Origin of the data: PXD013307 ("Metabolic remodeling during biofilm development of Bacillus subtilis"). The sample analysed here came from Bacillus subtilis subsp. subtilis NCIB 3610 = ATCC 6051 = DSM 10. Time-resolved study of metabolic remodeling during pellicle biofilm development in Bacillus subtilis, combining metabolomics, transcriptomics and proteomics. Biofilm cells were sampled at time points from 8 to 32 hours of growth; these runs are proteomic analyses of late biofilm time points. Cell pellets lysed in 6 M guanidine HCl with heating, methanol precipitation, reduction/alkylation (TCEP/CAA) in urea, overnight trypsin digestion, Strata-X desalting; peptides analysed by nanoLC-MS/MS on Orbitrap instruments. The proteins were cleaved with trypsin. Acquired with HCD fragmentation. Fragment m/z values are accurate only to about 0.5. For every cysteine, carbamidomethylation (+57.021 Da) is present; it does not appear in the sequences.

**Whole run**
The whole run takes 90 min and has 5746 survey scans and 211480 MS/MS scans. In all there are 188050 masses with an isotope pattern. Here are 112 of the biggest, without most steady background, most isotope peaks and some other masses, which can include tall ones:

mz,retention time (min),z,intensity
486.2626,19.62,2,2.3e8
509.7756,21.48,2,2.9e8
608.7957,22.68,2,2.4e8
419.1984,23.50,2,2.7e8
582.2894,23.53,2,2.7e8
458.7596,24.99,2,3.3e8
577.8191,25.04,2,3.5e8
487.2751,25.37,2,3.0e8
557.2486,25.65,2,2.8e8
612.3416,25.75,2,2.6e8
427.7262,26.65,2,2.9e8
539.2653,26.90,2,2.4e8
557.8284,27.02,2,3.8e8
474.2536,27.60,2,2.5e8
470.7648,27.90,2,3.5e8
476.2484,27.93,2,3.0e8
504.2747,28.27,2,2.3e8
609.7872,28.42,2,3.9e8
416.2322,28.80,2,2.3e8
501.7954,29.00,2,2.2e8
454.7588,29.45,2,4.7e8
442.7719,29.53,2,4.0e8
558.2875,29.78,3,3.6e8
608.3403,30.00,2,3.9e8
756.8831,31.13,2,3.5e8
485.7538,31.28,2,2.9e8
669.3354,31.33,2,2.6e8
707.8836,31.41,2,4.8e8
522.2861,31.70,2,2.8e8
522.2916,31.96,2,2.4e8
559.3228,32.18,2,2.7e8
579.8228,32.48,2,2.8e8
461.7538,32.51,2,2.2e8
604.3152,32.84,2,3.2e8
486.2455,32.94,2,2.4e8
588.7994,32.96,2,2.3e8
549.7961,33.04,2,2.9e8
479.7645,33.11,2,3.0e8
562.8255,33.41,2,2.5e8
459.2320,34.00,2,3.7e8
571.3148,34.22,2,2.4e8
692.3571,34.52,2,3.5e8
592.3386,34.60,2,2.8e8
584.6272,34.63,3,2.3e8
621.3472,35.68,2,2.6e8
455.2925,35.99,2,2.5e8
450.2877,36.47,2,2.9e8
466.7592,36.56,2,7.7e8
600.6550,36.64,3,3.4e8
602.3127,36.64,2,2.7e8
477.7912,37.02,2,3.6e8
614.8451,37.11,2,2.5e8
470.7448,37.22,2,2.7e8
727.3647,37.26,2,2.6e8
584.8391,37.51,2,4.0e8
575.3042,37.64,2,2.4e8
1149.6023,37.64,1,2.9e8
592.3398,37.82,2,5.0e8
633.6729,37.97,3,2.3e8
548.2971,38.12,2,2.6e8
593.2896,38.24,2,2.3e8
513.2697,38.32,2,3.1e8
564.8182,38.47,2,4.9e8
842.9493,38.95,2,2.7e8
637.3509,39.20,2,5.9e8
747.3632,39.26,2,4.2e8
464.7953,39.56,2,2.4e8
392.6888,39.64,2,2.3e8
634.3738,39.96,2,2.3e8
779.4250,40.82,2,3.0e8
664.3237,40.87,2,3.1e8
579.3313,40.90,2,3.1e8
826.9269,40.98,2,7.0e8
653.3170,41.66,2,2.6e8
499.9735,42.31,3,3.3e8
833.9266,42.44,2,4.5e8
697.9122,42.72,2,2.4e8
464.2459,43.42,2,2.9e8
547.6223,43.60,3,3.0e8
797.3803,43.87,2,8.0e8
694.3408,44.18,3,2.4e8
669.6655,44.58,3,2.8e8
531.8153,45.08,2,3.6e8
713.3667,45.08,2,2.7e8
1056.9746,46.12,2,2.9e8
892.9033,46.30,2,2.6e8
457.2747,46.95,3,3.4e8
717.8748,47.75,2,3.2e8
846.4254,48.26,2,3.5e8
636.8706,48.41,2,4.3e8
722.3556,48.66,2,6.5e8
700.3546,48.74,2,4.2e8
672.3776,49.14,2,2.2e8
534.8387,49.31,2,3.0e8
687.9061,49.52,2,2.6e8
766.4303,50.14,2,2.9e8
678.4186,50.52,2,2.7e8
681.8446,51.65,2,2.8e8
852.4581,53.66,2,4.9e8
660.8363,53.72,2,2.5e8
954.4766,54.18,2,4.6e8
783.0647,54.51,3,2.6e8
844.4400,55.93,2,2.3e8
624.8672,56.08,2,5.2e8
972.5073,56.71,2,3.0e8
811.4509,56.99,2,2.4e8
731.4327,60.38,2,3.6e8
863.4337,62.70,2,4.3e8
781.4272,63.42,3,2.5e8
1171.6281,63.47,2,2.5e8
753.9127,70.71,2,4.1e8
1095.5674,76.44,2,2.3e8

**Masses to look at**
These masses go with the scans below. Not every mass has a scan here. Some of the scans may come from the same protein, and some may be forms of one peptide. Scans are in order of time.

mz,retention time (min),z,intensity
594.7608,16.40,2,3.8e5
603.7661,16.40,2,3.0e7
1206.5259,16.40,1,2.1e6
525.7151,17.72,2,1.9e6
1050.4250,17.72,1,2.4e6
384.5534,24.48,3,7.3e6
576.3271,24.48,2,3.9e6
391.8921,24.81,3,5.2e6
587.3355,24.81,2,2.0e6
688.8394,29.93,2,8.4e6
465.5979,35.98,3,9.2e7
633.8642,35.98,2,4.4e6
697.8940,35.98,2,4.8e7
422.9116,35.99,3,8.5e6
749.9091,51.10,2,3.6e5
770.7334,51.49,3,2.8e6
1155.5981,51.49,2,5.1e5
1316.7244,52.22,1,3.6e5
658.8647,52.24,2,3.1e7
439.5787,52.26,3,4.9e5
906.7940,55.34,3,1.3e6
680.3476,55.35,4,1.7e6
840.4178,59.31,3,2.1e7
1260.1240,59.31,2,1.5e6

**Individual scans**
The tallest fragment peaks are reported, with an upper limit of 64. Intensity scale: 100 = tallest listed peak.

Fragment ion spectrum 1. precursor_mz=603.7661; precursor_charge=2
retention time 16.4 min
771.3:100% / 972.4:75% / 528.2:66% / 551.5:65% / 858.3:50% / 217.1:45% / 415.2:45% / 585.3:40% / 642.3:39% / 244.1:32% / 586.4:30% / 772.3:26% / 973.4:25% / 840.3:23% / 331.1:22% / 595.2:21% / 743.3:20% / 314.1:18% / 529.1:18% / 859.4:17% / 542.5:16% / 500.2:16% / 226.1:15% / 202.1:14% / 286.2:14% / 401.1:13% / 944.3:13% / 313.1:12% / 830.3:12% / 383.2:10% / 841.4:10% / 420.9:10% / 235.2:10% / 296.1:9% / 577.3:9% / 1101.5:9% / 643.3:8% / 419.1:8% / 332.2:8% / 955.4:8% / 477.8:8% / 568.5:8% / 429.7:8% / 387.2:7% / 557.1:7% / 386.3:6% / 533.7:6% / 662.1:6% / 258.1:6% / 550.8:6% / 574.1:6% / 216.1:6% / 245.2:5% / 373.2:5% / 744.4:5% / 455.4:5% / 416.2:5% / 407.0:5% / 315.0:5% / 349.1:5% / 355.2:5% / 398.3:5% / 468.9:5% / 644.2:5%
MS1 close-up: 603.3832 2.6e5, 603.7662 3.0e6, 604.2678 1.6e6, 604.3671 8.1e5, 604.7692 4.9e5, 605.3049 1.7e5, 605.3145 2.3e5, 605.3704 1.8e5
Ion assignments: 771.3 b7, 972.4 b9, 528.2 b4, 551.5 b10²⁺, 858.3 b8, 415.2 b3, 585.3 b5, 642.3 b6, 772.3 b7 isotope, 973.4 b9 isotope, 840.3 b8-H2O, 331.1 y3-H2O, 743.3 a7, 529.1 b4 isotope, 859.4 b8 isotope, 500.2 a4, 286.2 b2, 944.3 a9, 830.3 a8, 841.4 b8-H2O isotope, 235.2 y2, 1101.5 b10, 643.3 b6 isotope, 419.1 y4-NH3, 955.4 b9-NH3, 429.7 b8²⁺, 387.2 a3, 258.1 a2, 416.2 b3 isotope, 349.1 y3
Assignment: REEIGGESNES
Estimated confidence: 99%
From: Large ribosomal subunit protein uL16 (rplP, P14577)

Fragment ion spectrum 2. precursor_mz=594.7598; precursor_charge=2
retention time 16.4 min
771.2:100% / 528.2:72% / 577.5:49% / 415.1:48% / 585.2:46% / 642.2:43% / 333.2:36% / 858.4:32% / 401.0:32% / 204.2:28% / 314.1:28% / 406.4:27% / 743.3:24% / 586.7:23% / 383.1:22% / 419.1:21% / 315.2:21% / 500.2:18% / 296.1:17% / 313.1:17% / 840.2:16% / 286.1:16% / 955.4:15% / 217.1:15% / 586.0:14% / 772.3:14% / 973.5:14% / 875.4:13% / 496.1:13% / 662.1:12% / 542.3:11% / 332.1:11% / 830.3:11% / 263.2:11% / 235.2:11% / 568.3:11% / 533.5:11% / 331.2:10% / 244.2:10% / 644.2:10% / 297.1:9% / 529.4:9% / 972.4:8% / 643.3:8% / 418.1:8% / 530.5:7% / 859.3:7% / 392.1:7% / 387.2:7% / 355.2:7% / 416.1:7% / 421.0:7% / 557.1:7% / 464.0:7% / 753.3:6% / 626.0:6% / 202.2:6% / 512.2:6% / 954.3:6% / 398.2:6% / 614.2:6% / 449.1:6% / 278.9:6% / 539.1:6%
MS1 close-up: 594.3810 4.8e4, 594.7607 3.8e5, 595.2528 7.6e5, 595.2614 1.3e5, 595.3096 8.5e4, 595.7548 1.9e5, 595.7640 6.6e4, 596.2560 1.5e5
Relative to scan 1, the neutral mass is about 18.01 Da lighter. Recurring here: that scan's b2, b3, b4, b5, b6, b7, b8 and b9. Moved by the same mass, divided by the ion's charge: scan 1's b10²⁺ to 542.3, y2 to 217.1, y3 to 331.2.
Ion assignments: 771.2 b7, 528.2 b4, 415.1 b3, 585.2 b5, 642.2 b6, 858.4 b8, 401.0 y4-NH3, 500.2 a4, 313.1 y3-H2O, 286.1 b2, 955.4 b9-NH3, 217.1 y2, 586.0 b5 isotope, 772.3 b7 isotope, 542.3 b10²⁺, 830.3 a8, 568.3 b5-NH3, 331.2 y3, 644.2 y7-NH3, 529.4 b4 isotope, 972.4 b9, 643.3 b6 isotope, 418.1 y4, 859.3 b8 isotope, 387.2 a3, 416.1 b3 isotope, 753.3 b7-H2O, 954.3 b9-H2O, 398.2 b3-NH3, 614.2 a6
Assignment: REEIGGESNE[Dehydrated]S
Estimated confidence: 70%
Other contenders: REEIGGESNES[Dehydrated] [15%]
From: Large ribosomal subunit protein uL16 (rplP, P14577)

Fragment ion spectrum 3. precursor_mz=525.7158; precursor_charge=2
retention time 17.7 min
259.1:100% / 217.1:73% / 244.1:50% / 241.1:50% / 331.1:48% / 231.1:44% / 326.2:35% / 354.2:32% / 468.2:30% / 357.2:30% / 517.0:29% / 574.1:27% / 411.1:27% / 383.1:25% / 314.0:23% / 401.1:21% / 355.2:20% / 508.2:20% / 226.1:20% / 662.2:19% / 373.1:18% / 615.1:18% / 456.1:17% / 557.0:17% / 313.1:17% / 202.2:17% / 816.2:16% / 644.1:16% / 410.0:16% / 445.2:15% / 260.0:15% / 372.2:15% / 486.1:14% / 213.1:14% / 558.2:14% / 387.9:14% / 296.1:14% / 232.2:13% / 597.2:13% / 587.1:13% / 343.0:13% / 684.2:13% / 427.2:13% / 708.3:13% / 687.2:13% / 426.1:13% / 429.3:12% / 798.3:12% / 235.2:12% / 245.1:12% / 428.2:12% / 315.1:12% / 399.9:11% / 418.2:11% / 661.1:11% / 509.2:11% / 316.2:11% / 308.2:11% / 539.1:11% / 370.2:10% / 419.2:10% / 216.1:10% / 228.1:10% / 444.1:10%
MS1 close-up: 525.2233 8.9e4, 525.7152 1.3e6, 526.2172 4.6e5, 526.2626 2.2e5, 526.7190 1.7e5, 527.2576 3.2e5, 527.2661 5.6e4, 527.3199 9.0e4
Compared with scan 1, the neutral mass is about 156.10 Da lighter. Recurring here: that scan's y2. Moved by the same mass: scan 1's b3 to 259.1 (b2 here), b4 to 372.2 (b3 here), b5 to 429.3 (b4 here), b6 to 486.1 (b5 here), b9 to 816.2 (b8 here).
Ion assignments: 259.1 b2, 241.1 b2-H2O, 231.1 a2, 354.2 b3-H2O, 468.2 b5-H2O, 517.0 prec-H2O²⁺, 411.1 b4-H2O, 401.1 a4, 816.2 b8, 372.2 b3, 486.1 b5, 597.2 b6-H2O, 684.2 b7-H2O, 429.3 b4, 798.3 b8-H2O, 235.2 y2
Assignment: EEIGGESNES
Estimated confidence: 99%
From: Large ribosomal subunit protein uL16 (rplP, P14577)

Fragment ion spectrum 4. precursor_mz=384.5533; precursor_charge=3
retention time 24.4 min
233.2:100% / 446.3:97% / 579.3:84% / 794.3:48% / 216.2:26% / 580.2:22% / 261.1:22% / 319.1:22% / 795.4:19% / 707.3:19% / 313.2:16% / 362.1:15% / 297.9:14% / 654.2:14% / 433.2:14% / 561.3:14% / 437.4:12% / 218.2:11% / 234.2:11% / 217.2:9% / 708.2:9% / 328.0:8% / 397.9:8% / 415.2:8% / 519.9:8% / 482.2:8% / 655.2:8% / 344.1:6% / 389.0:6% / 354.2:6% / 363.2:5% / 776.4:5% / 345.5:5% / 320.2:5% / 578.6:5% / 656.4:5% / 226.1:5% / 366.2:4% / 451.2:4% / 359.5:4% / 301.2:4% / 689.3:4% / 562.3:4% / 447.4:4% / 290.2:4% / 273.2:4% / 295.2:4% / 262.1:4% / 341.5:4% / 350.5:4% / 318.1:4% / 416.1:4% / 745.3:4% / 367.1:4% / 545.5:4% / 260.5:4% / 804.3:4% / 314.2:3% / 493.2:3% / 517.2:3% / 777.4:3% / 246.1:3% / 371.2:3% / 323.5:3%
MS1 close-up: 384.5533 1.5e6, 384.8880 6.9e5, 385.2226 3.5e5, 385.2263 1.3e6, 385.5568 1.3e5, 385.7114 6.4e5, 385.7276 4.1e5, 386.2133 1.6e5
Ion assignments: 233.2 a2, 446.3 y8²⁺, 579.3 y5, 794.3 y7, 580.2 y5 isotope, 261.1 b2, 319.1 y3, 795.4 y7 isotope, 707.3 y6, 297.9 y8³⁺, 561.3 y5-H2O, 437.4 y8-H2O²⁺, 218.2 y2, 708.2 y6 isotope, 482.2 y4, 354.2 y6²⁺, 562.3 y5-H2O isotope, 290.2 y5²⁺
Assignment: IFPSKPYTAK
Estimated confidence: 99%
From: Large ribosomal subunit protein uL16 (rplP, P14577)

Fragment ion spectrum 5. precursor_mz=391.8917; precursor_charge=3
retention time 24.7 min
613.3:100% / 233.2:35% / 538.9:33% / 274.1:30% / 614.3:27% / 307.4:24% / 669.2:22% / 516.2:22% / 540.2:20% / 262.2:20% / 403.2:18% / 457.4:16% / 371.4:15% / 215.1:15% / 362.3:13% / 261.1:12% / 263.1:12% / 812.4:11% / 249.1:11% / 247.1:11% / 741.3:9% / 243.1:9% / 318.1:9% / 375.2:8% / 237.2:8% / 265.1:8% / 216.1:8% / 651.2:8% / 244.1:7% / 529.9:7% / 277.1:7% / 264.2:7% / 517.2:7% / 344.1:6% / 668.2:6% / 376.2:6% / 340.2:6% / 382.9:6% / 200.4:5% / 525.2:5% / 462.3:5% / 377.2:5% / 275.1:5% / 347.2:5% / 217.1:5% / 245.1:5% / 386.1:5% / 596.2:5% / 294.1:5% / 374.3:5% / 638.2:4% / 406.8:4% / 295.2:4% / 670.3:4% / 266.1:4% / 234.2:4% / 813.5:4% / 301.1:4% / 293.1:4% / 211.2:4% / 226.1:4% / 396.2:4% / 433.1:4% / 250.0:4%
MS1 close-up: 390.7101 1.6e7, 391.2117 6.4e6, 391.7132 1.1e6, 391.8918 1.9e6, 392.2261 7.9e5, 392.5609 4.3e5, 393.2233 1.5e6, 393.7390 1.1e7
Ion assignments: 613.3 y5, 233.2 a2, 538.9 y9²⁺, 274.1 y2, 614.3 y5 isotope, 307.4 y5²⁺, 516.2 y4, 403.2 y3, 457.4 y8²⁺, 371.4 y6²⁺, 362.3 y6-H2O²⁺ or b3, 261.1 b2, 812.4 y7, 741.3 y6, 243.1 b2-H2O, 517.2 y4 isotope, 344.1 b3-H2O, 406.8 y7²⁺, 813.5 y7 isotope, 433.1 b4
Assignment: PYTAKPLEVR
Estimated confidence: 99%
From: Large ribosomal subunit protein uL16 (rplP, P14577)

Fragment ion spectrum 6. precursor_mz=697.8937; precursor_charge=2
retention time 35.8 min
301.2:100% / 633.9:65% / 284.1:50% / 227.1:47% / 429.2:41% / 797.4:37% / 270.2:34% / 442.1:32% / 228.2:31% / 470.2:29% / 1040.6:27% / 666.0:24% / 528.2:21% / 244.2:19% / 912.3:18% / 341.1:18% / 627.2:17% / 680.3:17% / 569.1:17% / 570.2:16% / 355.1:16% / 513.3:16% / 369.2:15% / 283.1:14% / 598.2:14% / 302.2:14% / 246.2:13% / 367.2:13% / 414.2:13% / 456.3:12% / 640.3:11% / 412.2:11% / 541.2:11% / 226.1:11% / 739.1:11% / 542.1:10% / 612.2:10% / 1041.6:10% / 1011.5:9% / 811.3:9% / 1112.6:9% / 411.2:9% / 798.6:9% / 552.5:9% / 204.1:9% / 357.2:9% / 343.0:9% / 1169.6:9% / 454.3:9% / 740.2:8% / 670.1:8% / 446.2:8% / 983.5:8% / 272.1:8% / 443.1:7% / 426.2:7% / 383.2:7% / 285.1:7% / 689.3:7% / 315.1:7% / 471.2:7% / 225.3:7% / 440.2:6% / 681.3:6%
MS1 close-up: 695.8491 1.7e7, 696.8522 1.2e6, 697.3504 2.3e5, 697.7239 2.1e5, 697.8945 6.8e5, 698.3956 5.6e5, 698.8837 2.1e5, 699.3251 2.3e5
Ion assignments: 301.2 y3, 633.9 y12²⁺, 284.1 y3-NH3, 429.2 y4, 797.4 y8, 1040.6 y10, 528.2 y5, 355.1 b4, 283.1 y3-H2O, 598.2 b6, 412.2 y4-NH3 or b5, 226.1 b3, 1041.6 y10 isotope, 411.2 y4-H2O, 798.6 y8 isotope, 204.1 y2, 1169.6 y11, 983.5 y9
Assignment: GAPEGWVAVVKPGK
Estimated confidence: 99%
From: Large ribosomal subunit protein uL16 (rplP, P14577)

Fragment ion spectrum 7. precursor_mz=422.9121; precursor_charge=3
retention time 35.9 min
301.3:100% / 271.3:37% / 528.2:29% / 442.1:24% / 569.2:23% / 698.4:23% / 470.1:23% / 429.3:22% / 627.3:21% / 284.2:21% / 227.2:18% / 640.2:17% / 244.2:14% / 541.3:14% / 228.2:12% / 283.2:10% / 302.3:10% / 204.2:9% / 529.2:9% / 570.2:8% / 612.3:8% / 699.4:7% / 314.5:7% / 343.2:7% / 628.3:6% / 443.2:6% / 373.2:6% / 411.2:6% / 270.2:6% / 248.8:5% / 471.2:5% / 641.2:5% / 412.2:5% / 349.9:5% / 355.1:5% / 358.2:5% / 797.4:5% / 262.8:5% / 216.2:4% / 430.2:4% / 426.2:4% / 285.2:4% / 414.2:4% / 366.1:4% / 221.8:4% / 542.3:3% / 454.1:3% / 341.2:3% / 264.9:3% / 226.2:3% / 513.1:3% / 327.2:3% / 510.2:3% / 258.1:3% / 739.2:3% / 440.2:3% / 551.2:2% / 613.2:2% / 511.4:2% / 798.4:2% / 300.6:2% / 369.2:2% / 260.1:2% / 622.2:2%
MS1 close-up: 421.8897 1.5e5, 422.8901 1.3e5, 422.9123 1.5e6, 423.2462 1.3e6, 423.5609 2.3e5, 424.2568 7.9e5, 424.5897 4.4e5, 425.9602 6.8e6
Compared with scan 6, this peptide measures about 128.06 Da lighter. The two peak together, so the shorter may have broken off the longer in the ion source. The peaks in common include scan 6's y2, y3, y4, y5 and y8. Moved by the same mass: that scan's b4 to 227.2 (b2 here), b6 to 470.1 (b4 here).
Ion assignments: 301.3 y3, 528.2 y5, 442.1 a4, 569.2 b5, 698.4 y7, 470.1 b4, 429.3 y4, 627.3 y6, 284.2 b3 or y3-NH3, 227.2 b2, 640.2 b6, 541.3 a5, 283.2 y3-H2O, 204.2 y2, 529.2 y5 isotope, 570.2 b5 isotope, 699.4 y7 isotope, 628.3 y6 isotope, 471.2 b4 isotope, 641.2 b6 isotope, 797.4 y8, 430.2 y4 isotope, 739.2 b7, 798.4 y8 isotope
Assignment: PEGWVAVVKPGK
Estimated confidence: 99%
From: Large ribosomal subunit protein uL16 (rplP, P14577)

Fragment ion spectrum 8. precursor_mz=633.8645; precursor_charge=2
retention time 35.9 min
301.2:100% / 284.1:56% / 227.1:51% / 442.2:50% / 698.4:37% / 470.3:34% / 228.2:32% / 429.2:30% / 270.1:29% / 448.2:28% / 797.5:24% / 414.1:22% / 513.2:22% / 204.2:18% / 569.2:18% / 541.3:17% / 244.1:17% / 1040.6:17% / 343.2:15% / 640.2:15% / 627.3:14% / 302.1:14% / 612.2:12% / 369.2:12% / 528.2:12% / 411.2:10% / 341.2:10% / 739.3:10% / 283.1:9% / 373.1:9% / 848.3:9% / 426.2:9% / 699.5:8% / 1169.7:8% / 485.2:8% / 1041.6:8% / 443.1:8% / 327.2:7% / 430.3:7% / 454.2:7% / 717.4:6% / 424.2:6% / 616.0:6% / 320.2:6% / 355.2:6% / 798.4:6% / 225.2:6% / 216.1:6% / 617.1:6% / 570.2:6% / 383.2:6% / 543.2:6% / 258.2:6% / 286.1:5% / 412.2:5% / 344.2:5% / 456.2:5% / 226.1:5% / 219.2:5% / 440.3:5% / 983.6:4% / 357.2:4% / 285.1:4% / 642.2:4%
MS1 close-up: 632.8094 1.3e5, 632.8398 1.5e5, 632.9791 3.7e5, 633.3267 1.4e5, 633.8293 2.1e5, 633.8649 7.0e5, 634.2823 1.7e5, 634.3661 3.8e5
The same neutral mass as scan 7, in a different charge state and at about the same time. Recurring here: scan 7's b7, y2, y3, y4, y5, y6, y7 and y8.
Ion assignments: 301.2 y3, 284.1 b3, 227.1 b2, 442.2 a4, 698.4 y7, 470.3 b4, 429.2 y4, 797.5 y8, 204.2 y2, 569.2 b5, 541.3 a5, 1040.6 y10, 640.2 b6, 627.3 y6, 528.2 y5, 411.2 y4-H2O, 739.3 b7, 283.1 y3-H2O, 699.5 y7 isotope, 1169.7 y11, 1041.6 y10 isotope, 430.3 y4 isotope, 798.4 y8 isotope, 570.2 b5 isotope, 983.6 y9
Assignment: PEGWVAVVKPGK
Estimated confidence: 99%
From: Large ribosomal subunit protein uL16 (rplP, P14577)

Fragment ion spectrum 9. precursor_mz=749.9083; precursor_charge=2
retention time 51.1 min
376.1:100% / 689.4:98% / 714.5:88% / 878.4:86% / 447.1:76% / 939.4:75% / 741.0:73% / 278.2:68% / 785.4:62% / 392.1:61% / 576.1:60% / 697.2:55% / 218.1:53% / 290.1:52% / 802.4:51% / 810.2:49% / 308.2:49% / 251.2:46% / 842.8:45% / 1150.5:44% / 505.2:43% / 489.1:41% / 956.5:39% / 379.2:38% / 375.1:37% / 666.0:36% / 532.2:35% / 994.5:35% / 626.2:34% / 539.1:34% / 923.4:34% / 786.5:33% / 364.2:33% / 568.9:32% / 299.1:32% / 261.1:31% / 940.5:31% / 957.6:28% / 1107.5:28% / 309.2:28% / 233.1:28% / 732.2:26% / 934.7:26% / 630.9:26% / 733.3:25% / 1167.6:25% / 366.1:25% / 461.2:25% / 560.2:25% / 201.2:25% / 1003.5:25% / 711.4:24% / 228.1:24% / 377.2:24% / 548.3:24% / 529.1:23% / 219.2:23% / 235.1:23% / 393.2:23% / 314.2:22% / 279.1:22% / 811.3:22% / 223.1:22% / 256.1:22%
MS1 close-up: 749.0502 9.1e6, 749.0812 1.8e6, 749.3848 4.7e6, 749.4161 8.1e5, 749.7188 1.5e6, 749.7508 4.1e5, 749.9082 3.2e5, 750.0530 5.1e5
Ion assignments: 689.4 y6, 714.5 y12²⁺, 447.1 b4, 939.4 y8, 741.0 prec-H2O²⁺, 278.2 y2, 392.1 y3, 576.1 y5, 697.2 b6, 802.4 y7, 810.2 b7, 505.2 y4, 666.0 y11²⁺, 994.5 b9, 923.4 b8, 940.5 y8 isotope, 1107.5 b10, 1167.6 y10, 560.2 b5, 393.2 y3 isotope, 314.2 b3-H2O, 811.3 b7 isotope
Assignment: APYDLHILALNMK
Estimated confidence: 99%
From: Proline--tRNA ligase (proS, O31755)

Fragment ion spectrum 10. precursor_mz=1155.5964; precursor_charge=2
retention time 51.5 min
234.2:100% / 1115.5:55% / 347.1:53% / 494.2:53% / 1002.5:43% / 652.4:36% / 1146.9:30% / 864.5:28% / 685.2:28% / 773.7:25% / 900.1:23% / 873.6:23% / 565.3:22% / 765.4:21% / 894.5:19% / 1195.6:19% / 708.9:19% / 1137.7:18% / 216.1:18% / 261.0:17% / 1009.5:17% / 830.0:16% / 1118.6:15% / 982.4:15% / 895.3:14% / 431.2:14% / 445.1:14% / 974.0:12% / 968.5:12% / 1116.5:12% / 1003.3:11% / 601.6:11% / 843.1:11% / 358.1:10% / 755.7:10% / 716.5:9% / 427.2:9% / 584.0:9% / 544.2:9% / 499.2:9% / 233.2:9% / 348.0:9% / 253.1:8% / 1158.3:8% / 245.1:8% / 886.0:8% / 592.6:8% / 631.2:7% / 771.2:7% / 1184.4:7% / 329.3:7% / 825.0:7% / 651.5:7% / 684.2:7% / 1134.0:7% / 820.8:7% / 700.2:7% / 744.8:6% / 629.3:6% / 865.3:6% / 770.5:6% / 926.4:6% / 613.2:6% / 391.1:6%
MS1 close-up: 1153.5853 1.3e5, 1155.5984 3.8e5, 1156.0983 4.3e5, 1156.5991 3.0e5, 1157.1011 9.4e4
Ion assignments: 234.2 y2, 1115.5 b10, 347.1 y3, 494.2 y4, 1002.5 b9, 652.4 y6, 1146.9 prec-H2O²⁺, 685.2 b6, 873.6 b8 or b16²⁺, 565.3 y5, 765.4 y7, 894.5 y8, 1195.6 y11, 708.9 b13²⁺, 216.1 y2-H2O, 1009.5 y9, 830.0 b15²⁺, 1116.5 b10 isotope, 1003.3 b9 isotope, 499.2 b4, 253.1 b2-NH3, 329.3 y3-H2O, 651.5 b12²⁺
Assignment: IRQTGESTEISVDELSAFISK
Estimated confidence: 99%
From: Proline--tRNA ligase (proS, O31755)

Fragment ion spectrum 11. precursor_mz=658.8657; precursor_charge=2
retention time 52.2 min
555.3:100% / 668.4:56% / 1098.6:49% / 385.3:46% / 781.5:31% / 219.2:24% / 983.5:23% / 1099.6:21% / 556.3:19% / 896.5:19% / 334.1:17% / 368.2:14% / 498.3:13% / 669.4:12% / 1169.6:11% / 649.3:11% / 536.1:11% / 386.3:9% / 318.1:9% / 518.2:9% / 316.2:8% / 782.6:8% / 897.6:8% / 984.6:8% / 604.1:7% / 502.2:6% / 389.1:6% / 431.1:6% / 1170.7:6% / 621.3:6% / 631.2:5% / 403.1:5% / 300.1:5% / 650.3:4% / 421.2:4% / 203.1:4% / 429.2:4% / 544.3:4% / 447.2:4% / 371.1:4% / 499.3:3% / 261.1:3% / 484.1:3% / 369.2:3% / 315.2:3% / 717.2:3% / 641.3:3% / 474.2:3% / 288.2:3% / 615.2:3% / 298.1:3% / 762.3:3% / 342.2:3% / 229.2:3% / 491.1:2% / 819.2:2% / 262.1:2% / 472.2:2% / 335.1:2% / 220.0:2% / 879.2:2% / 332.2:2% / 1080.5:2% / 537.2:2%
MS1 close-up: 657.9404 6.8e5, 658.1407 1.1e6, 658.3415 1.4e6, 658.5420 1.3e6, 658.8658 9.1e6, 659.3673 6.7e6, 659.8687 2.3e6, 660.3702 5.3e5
Ion assignments: 555.3 y5, 668.4 y6, 1098.6 y10, 385.3 y3, 781.5 y7, 219.2 b2, 983.5 y9, 1099.6 y10 isotope, 556.3 y5 isotope, 896.5 y8, 334.1 b3, 368.2 y3-NH3, 498.3 y4, 669.4 y6 isotope, 1169.6 y11, 649.3 b6, 536.1 b5, 386.3 y3 isotope, 518.2 b5-H2O, 316.2 b3-H2O, 782.6 y7 isotope, 897.6 y8 isotope, 984.6 y9 isotope, 1170.7 y11 isotope, 621.3 a6, 631.2 b6-H2O, 403.1 b4-H2O, 650.3 b6 isotope, 421.2 b4, 499.3 y4 isotope, 369.2 y3-NH3 isotope, 288.2 y2, 762.3 b7, 819.2 b8, 1080.5 y10-H2O, 537.2 b5 isotope
Assignment: FADSDLIGLPIR
Estimated confidence: 99%
From: Proline--tRNA ligase (proS, O31755)

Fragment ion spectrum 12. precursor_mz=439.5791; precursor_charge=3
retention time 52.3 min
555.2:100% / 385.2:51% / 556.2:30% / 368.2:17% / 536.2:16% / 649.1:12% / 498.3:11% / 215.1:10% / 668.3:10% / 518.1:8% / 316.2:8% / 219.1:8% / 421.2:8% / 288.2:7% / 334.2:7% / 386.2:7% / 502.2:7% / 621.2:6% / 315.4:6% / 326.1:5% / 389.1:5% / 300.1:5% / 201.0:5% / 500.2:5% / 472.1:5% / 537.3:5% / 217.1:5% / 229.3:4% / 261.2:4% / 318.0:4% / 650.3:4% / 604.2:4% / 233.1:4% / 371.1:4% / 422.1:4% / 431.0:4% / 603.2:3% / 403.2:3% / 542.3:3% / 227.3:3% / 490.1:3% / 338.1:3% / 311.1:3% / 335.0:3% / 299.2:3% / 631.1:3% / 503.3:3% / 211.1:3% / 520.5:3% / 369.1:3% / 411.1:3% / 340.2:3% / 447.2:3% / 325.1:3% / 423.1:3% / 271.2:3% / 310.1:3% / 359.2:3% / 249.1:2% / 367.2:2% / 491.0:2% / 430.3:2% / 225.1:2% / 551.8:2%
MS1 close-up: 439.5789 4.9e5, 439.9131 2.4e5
The same neutral mass as scan 11, in a different charge state and at about the same time. Recurring here: scan 11's b4, b5, b6, y2, y3, y4, y5 and y6.
Ion assignments: 555.2 y5, 385.2 y3, 556.2 y5 isotope, 368.2 y3-NH3, 536.2 b5, 649.1 b6, 498.3 y4, 668.3 y6, 518.1 b5-H2O, 316.2 b3-H2O or b6-H2O²⁺, 219.1 b2, 421.2 b4, 288.2 y2, 334.2 b3, 386.2 y3 isotope, 650.3 b6 isotope, 369.1 y3-NH3 isotope
Assignment: FADSDLIGLPIR
Estimated confidence: 99%
From: Proline--tRNA ligase (proS, O31755)

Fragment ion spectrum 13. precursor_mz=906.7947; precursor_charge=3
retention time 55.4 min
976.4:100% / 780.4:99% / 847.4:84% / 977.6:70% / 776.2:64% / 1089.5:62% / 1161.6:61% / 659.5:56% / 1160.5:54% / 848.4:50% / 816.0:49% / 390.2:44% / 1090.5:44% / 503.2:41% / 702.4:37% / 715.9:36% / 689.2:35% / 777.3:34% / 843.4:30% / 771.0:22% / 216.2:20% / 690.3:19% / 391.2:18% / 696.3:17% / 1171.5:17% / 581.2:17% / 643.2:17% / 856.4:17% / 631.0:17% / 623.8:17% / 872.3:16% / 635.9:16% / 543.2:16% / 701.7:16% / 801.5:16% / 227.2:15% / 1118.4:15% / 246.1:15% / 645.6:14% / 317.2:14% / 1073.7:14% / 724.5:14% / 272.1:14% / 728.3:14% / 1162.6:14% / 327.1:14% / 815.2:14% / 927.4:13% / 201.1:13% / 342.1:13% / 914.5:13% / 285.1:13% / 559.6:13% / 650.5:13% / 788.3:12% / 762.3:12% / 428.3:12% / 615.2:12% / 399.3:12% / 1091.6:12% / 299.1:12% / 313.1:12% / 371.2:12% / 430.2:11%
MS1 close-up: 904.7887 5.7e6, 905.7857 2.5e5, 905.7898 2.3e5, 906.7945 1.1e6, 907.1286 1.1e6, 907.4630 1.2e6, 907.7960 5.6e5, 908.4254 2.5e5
Ion assignments: 976.4 y8, 780.4 b8, 847.4 y7, 977.6 y8 isotope, 776.2 y6, 1089.5 y9, 659.5 b13²⁺, 1160.5 y10, 848.4 y7 isotope, 390.2 y3, 1090.5 y9 isotope, 503.2 y4, 715.9 b14²⁺, 689.2 y5, 777.3 y6 isotope, 690.3 y5 isotope, 643.2 b7, 631.0 b12²⁺, 701.7 y12²⁺, 927.4 b9, 762.3 b8-H2O
Assignment: AKGGTEVHFGEFGIQALEASWITNR
Estimated confidence: 99%
From: Large ribosomal subunit protein uL16 (rplP, P14577)

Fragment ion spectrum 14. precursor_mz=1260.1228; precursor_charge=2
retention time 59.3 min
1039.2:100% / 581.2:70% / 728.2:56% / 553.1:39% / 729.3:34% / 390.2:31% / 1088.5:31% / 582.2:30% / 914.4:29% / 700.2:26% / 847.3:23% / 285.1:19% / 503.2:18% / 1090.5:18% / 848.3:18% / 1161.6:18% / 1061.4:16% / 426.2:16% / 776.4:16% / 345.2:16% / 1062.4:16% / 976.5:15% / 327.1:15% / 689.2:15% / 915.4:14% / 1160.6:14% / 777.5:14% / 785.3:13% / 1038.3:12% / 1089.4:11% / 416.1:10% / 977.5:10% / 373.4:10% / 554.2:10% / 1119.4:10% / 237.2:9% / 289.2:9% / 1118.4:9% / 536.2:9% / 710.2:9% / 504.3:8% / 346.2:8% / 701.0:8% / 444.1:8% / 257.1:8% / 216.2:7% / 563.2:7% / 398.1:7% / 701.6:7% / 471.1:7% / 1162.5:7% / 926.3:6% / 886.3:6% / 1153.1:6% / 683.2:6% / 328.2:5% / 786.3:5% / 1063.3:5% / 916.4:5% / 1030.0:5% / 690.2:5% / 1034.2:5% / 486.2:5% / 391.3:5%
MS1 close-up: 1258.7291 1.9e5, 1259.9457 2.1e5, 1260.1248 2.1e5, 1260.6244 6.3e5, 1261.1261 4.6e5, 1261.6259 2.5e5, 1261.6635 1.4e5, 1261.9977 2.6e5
Relative to scan 13, the neutral mass is about 199.13 Da lighter. The peaks in common include scan 13's y3, y4, y5, y6, y7, y8, y10 and y12²⁺. Moved by the same mass: that scan's b7 to 444.1 (b5 here), b8 to 581.2 (b6 here), b9 to 728.2 (b7 here).
Ion assignments: 581.2 b6, 728.2 b7, 553.1 a6, 729.3 b7 isotope, 390.2 y3, 1088.5 y19²⁺, 582.2 b6 isotope, 914.4 b9, 700.2 a7, 847.3 y7, 503.2 y4, 1061.4 b10, 426.2 b5-H2O, 776.4 y6, 345.2 b4, 976.5 y8, 327.1 b4-H2O, 689.2 y5, 915.4 b9 isotope, 1160.6 y10, 785.3 b8, 416.1 a5, 977.5 y8 isotope, 289.2 y2, 1118.4 b11, 710.2 b7-H2O, 444.1 b5, 216.2 b3, 563.2 b6-H2O, 701.6 y12²⁺, 886.3 a9, 786.3 b8 isotope, 690.2 y5 isotope, 486.2 y4-NH3, 391.3 y3 isotope
Assignment: GGTEVHFGEFGIQALEASWITNR
Estimated confidence: 99%
From: Large ribosomal subunit protein uL16 (rplP, P14577)

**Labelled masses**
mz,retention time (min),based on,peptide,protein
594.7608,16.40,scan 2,REEIGGESNE[Dehydrated]S (site uncertain),rplP
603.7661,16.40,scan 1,REEIGGESNES,rplP
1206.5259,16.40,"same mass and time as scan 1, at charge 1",REEIGGESNES,rplP
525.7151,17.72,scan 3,EEIGGESNES,rplP
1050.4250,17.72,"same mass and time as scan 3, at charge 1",EEIGGESNES,rplP
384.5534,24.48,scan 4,IFPSKPYTAK,rplP
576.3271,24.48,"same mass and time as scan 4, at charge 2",IFPSKPYTAK,rplP
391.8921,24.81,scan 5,PYTAKPLEVR,rplP
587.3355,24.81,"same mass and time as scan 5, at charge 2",PYTAKPLEVR,rplP
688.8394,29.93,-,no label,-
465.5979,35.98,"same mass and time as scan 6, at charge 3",GAPEGWVAVVKPGK,rplP
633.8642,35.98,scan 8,PEGWVAVVKPGK,rplP
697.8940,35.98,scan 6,GAPEGWVAVVKPGK,rplP
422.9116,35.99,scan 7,PEGWVAVVKPGK,rplP
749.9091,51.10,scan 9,APYDLHILALNMK,proS
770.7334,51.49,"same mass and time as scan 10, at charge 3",IRQTGESTEISVDELSAFISK,proS
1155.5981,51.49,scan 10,IRQTGESTEISVDELSAFISK,proS
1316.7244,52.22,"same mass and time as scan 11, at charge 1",FADSDLIGLPIR,proS
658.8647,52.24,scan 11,FADSDLIGLPIR,proS
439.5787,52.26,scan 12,FADSDLIGLPIR,proS
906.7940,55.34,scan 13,AKGGTEVHFGEFGIQALEASWITNR,rplP
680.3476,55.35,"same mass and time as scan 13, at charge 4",AKGGTEVHFGEFGIQALEASWITNR,rplP
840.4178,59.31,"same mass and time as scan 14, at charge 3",GGTEVHFGEFGIQALEASWITNR,rplP
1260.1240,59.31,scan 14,GGTEVHFGEFGIQALEASWITNR,rplP

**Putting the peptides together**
- Scans 1, 2, 3, 4, 5, 6, 7, 8, 13 and 14: 8 peptides of Large ribosomal subunit protein uL16 (rplP, P14577). These scans cover residues 21-45, 68-82, 88-101 and 134-144 of its 144 residues.
- Scans 9, 10, 11 and 12: 3 peptides of Proline--tRNA ligase (proS, O31755). These scans cover residues 469-481, 516-527 and 543-563 of its 564 residues.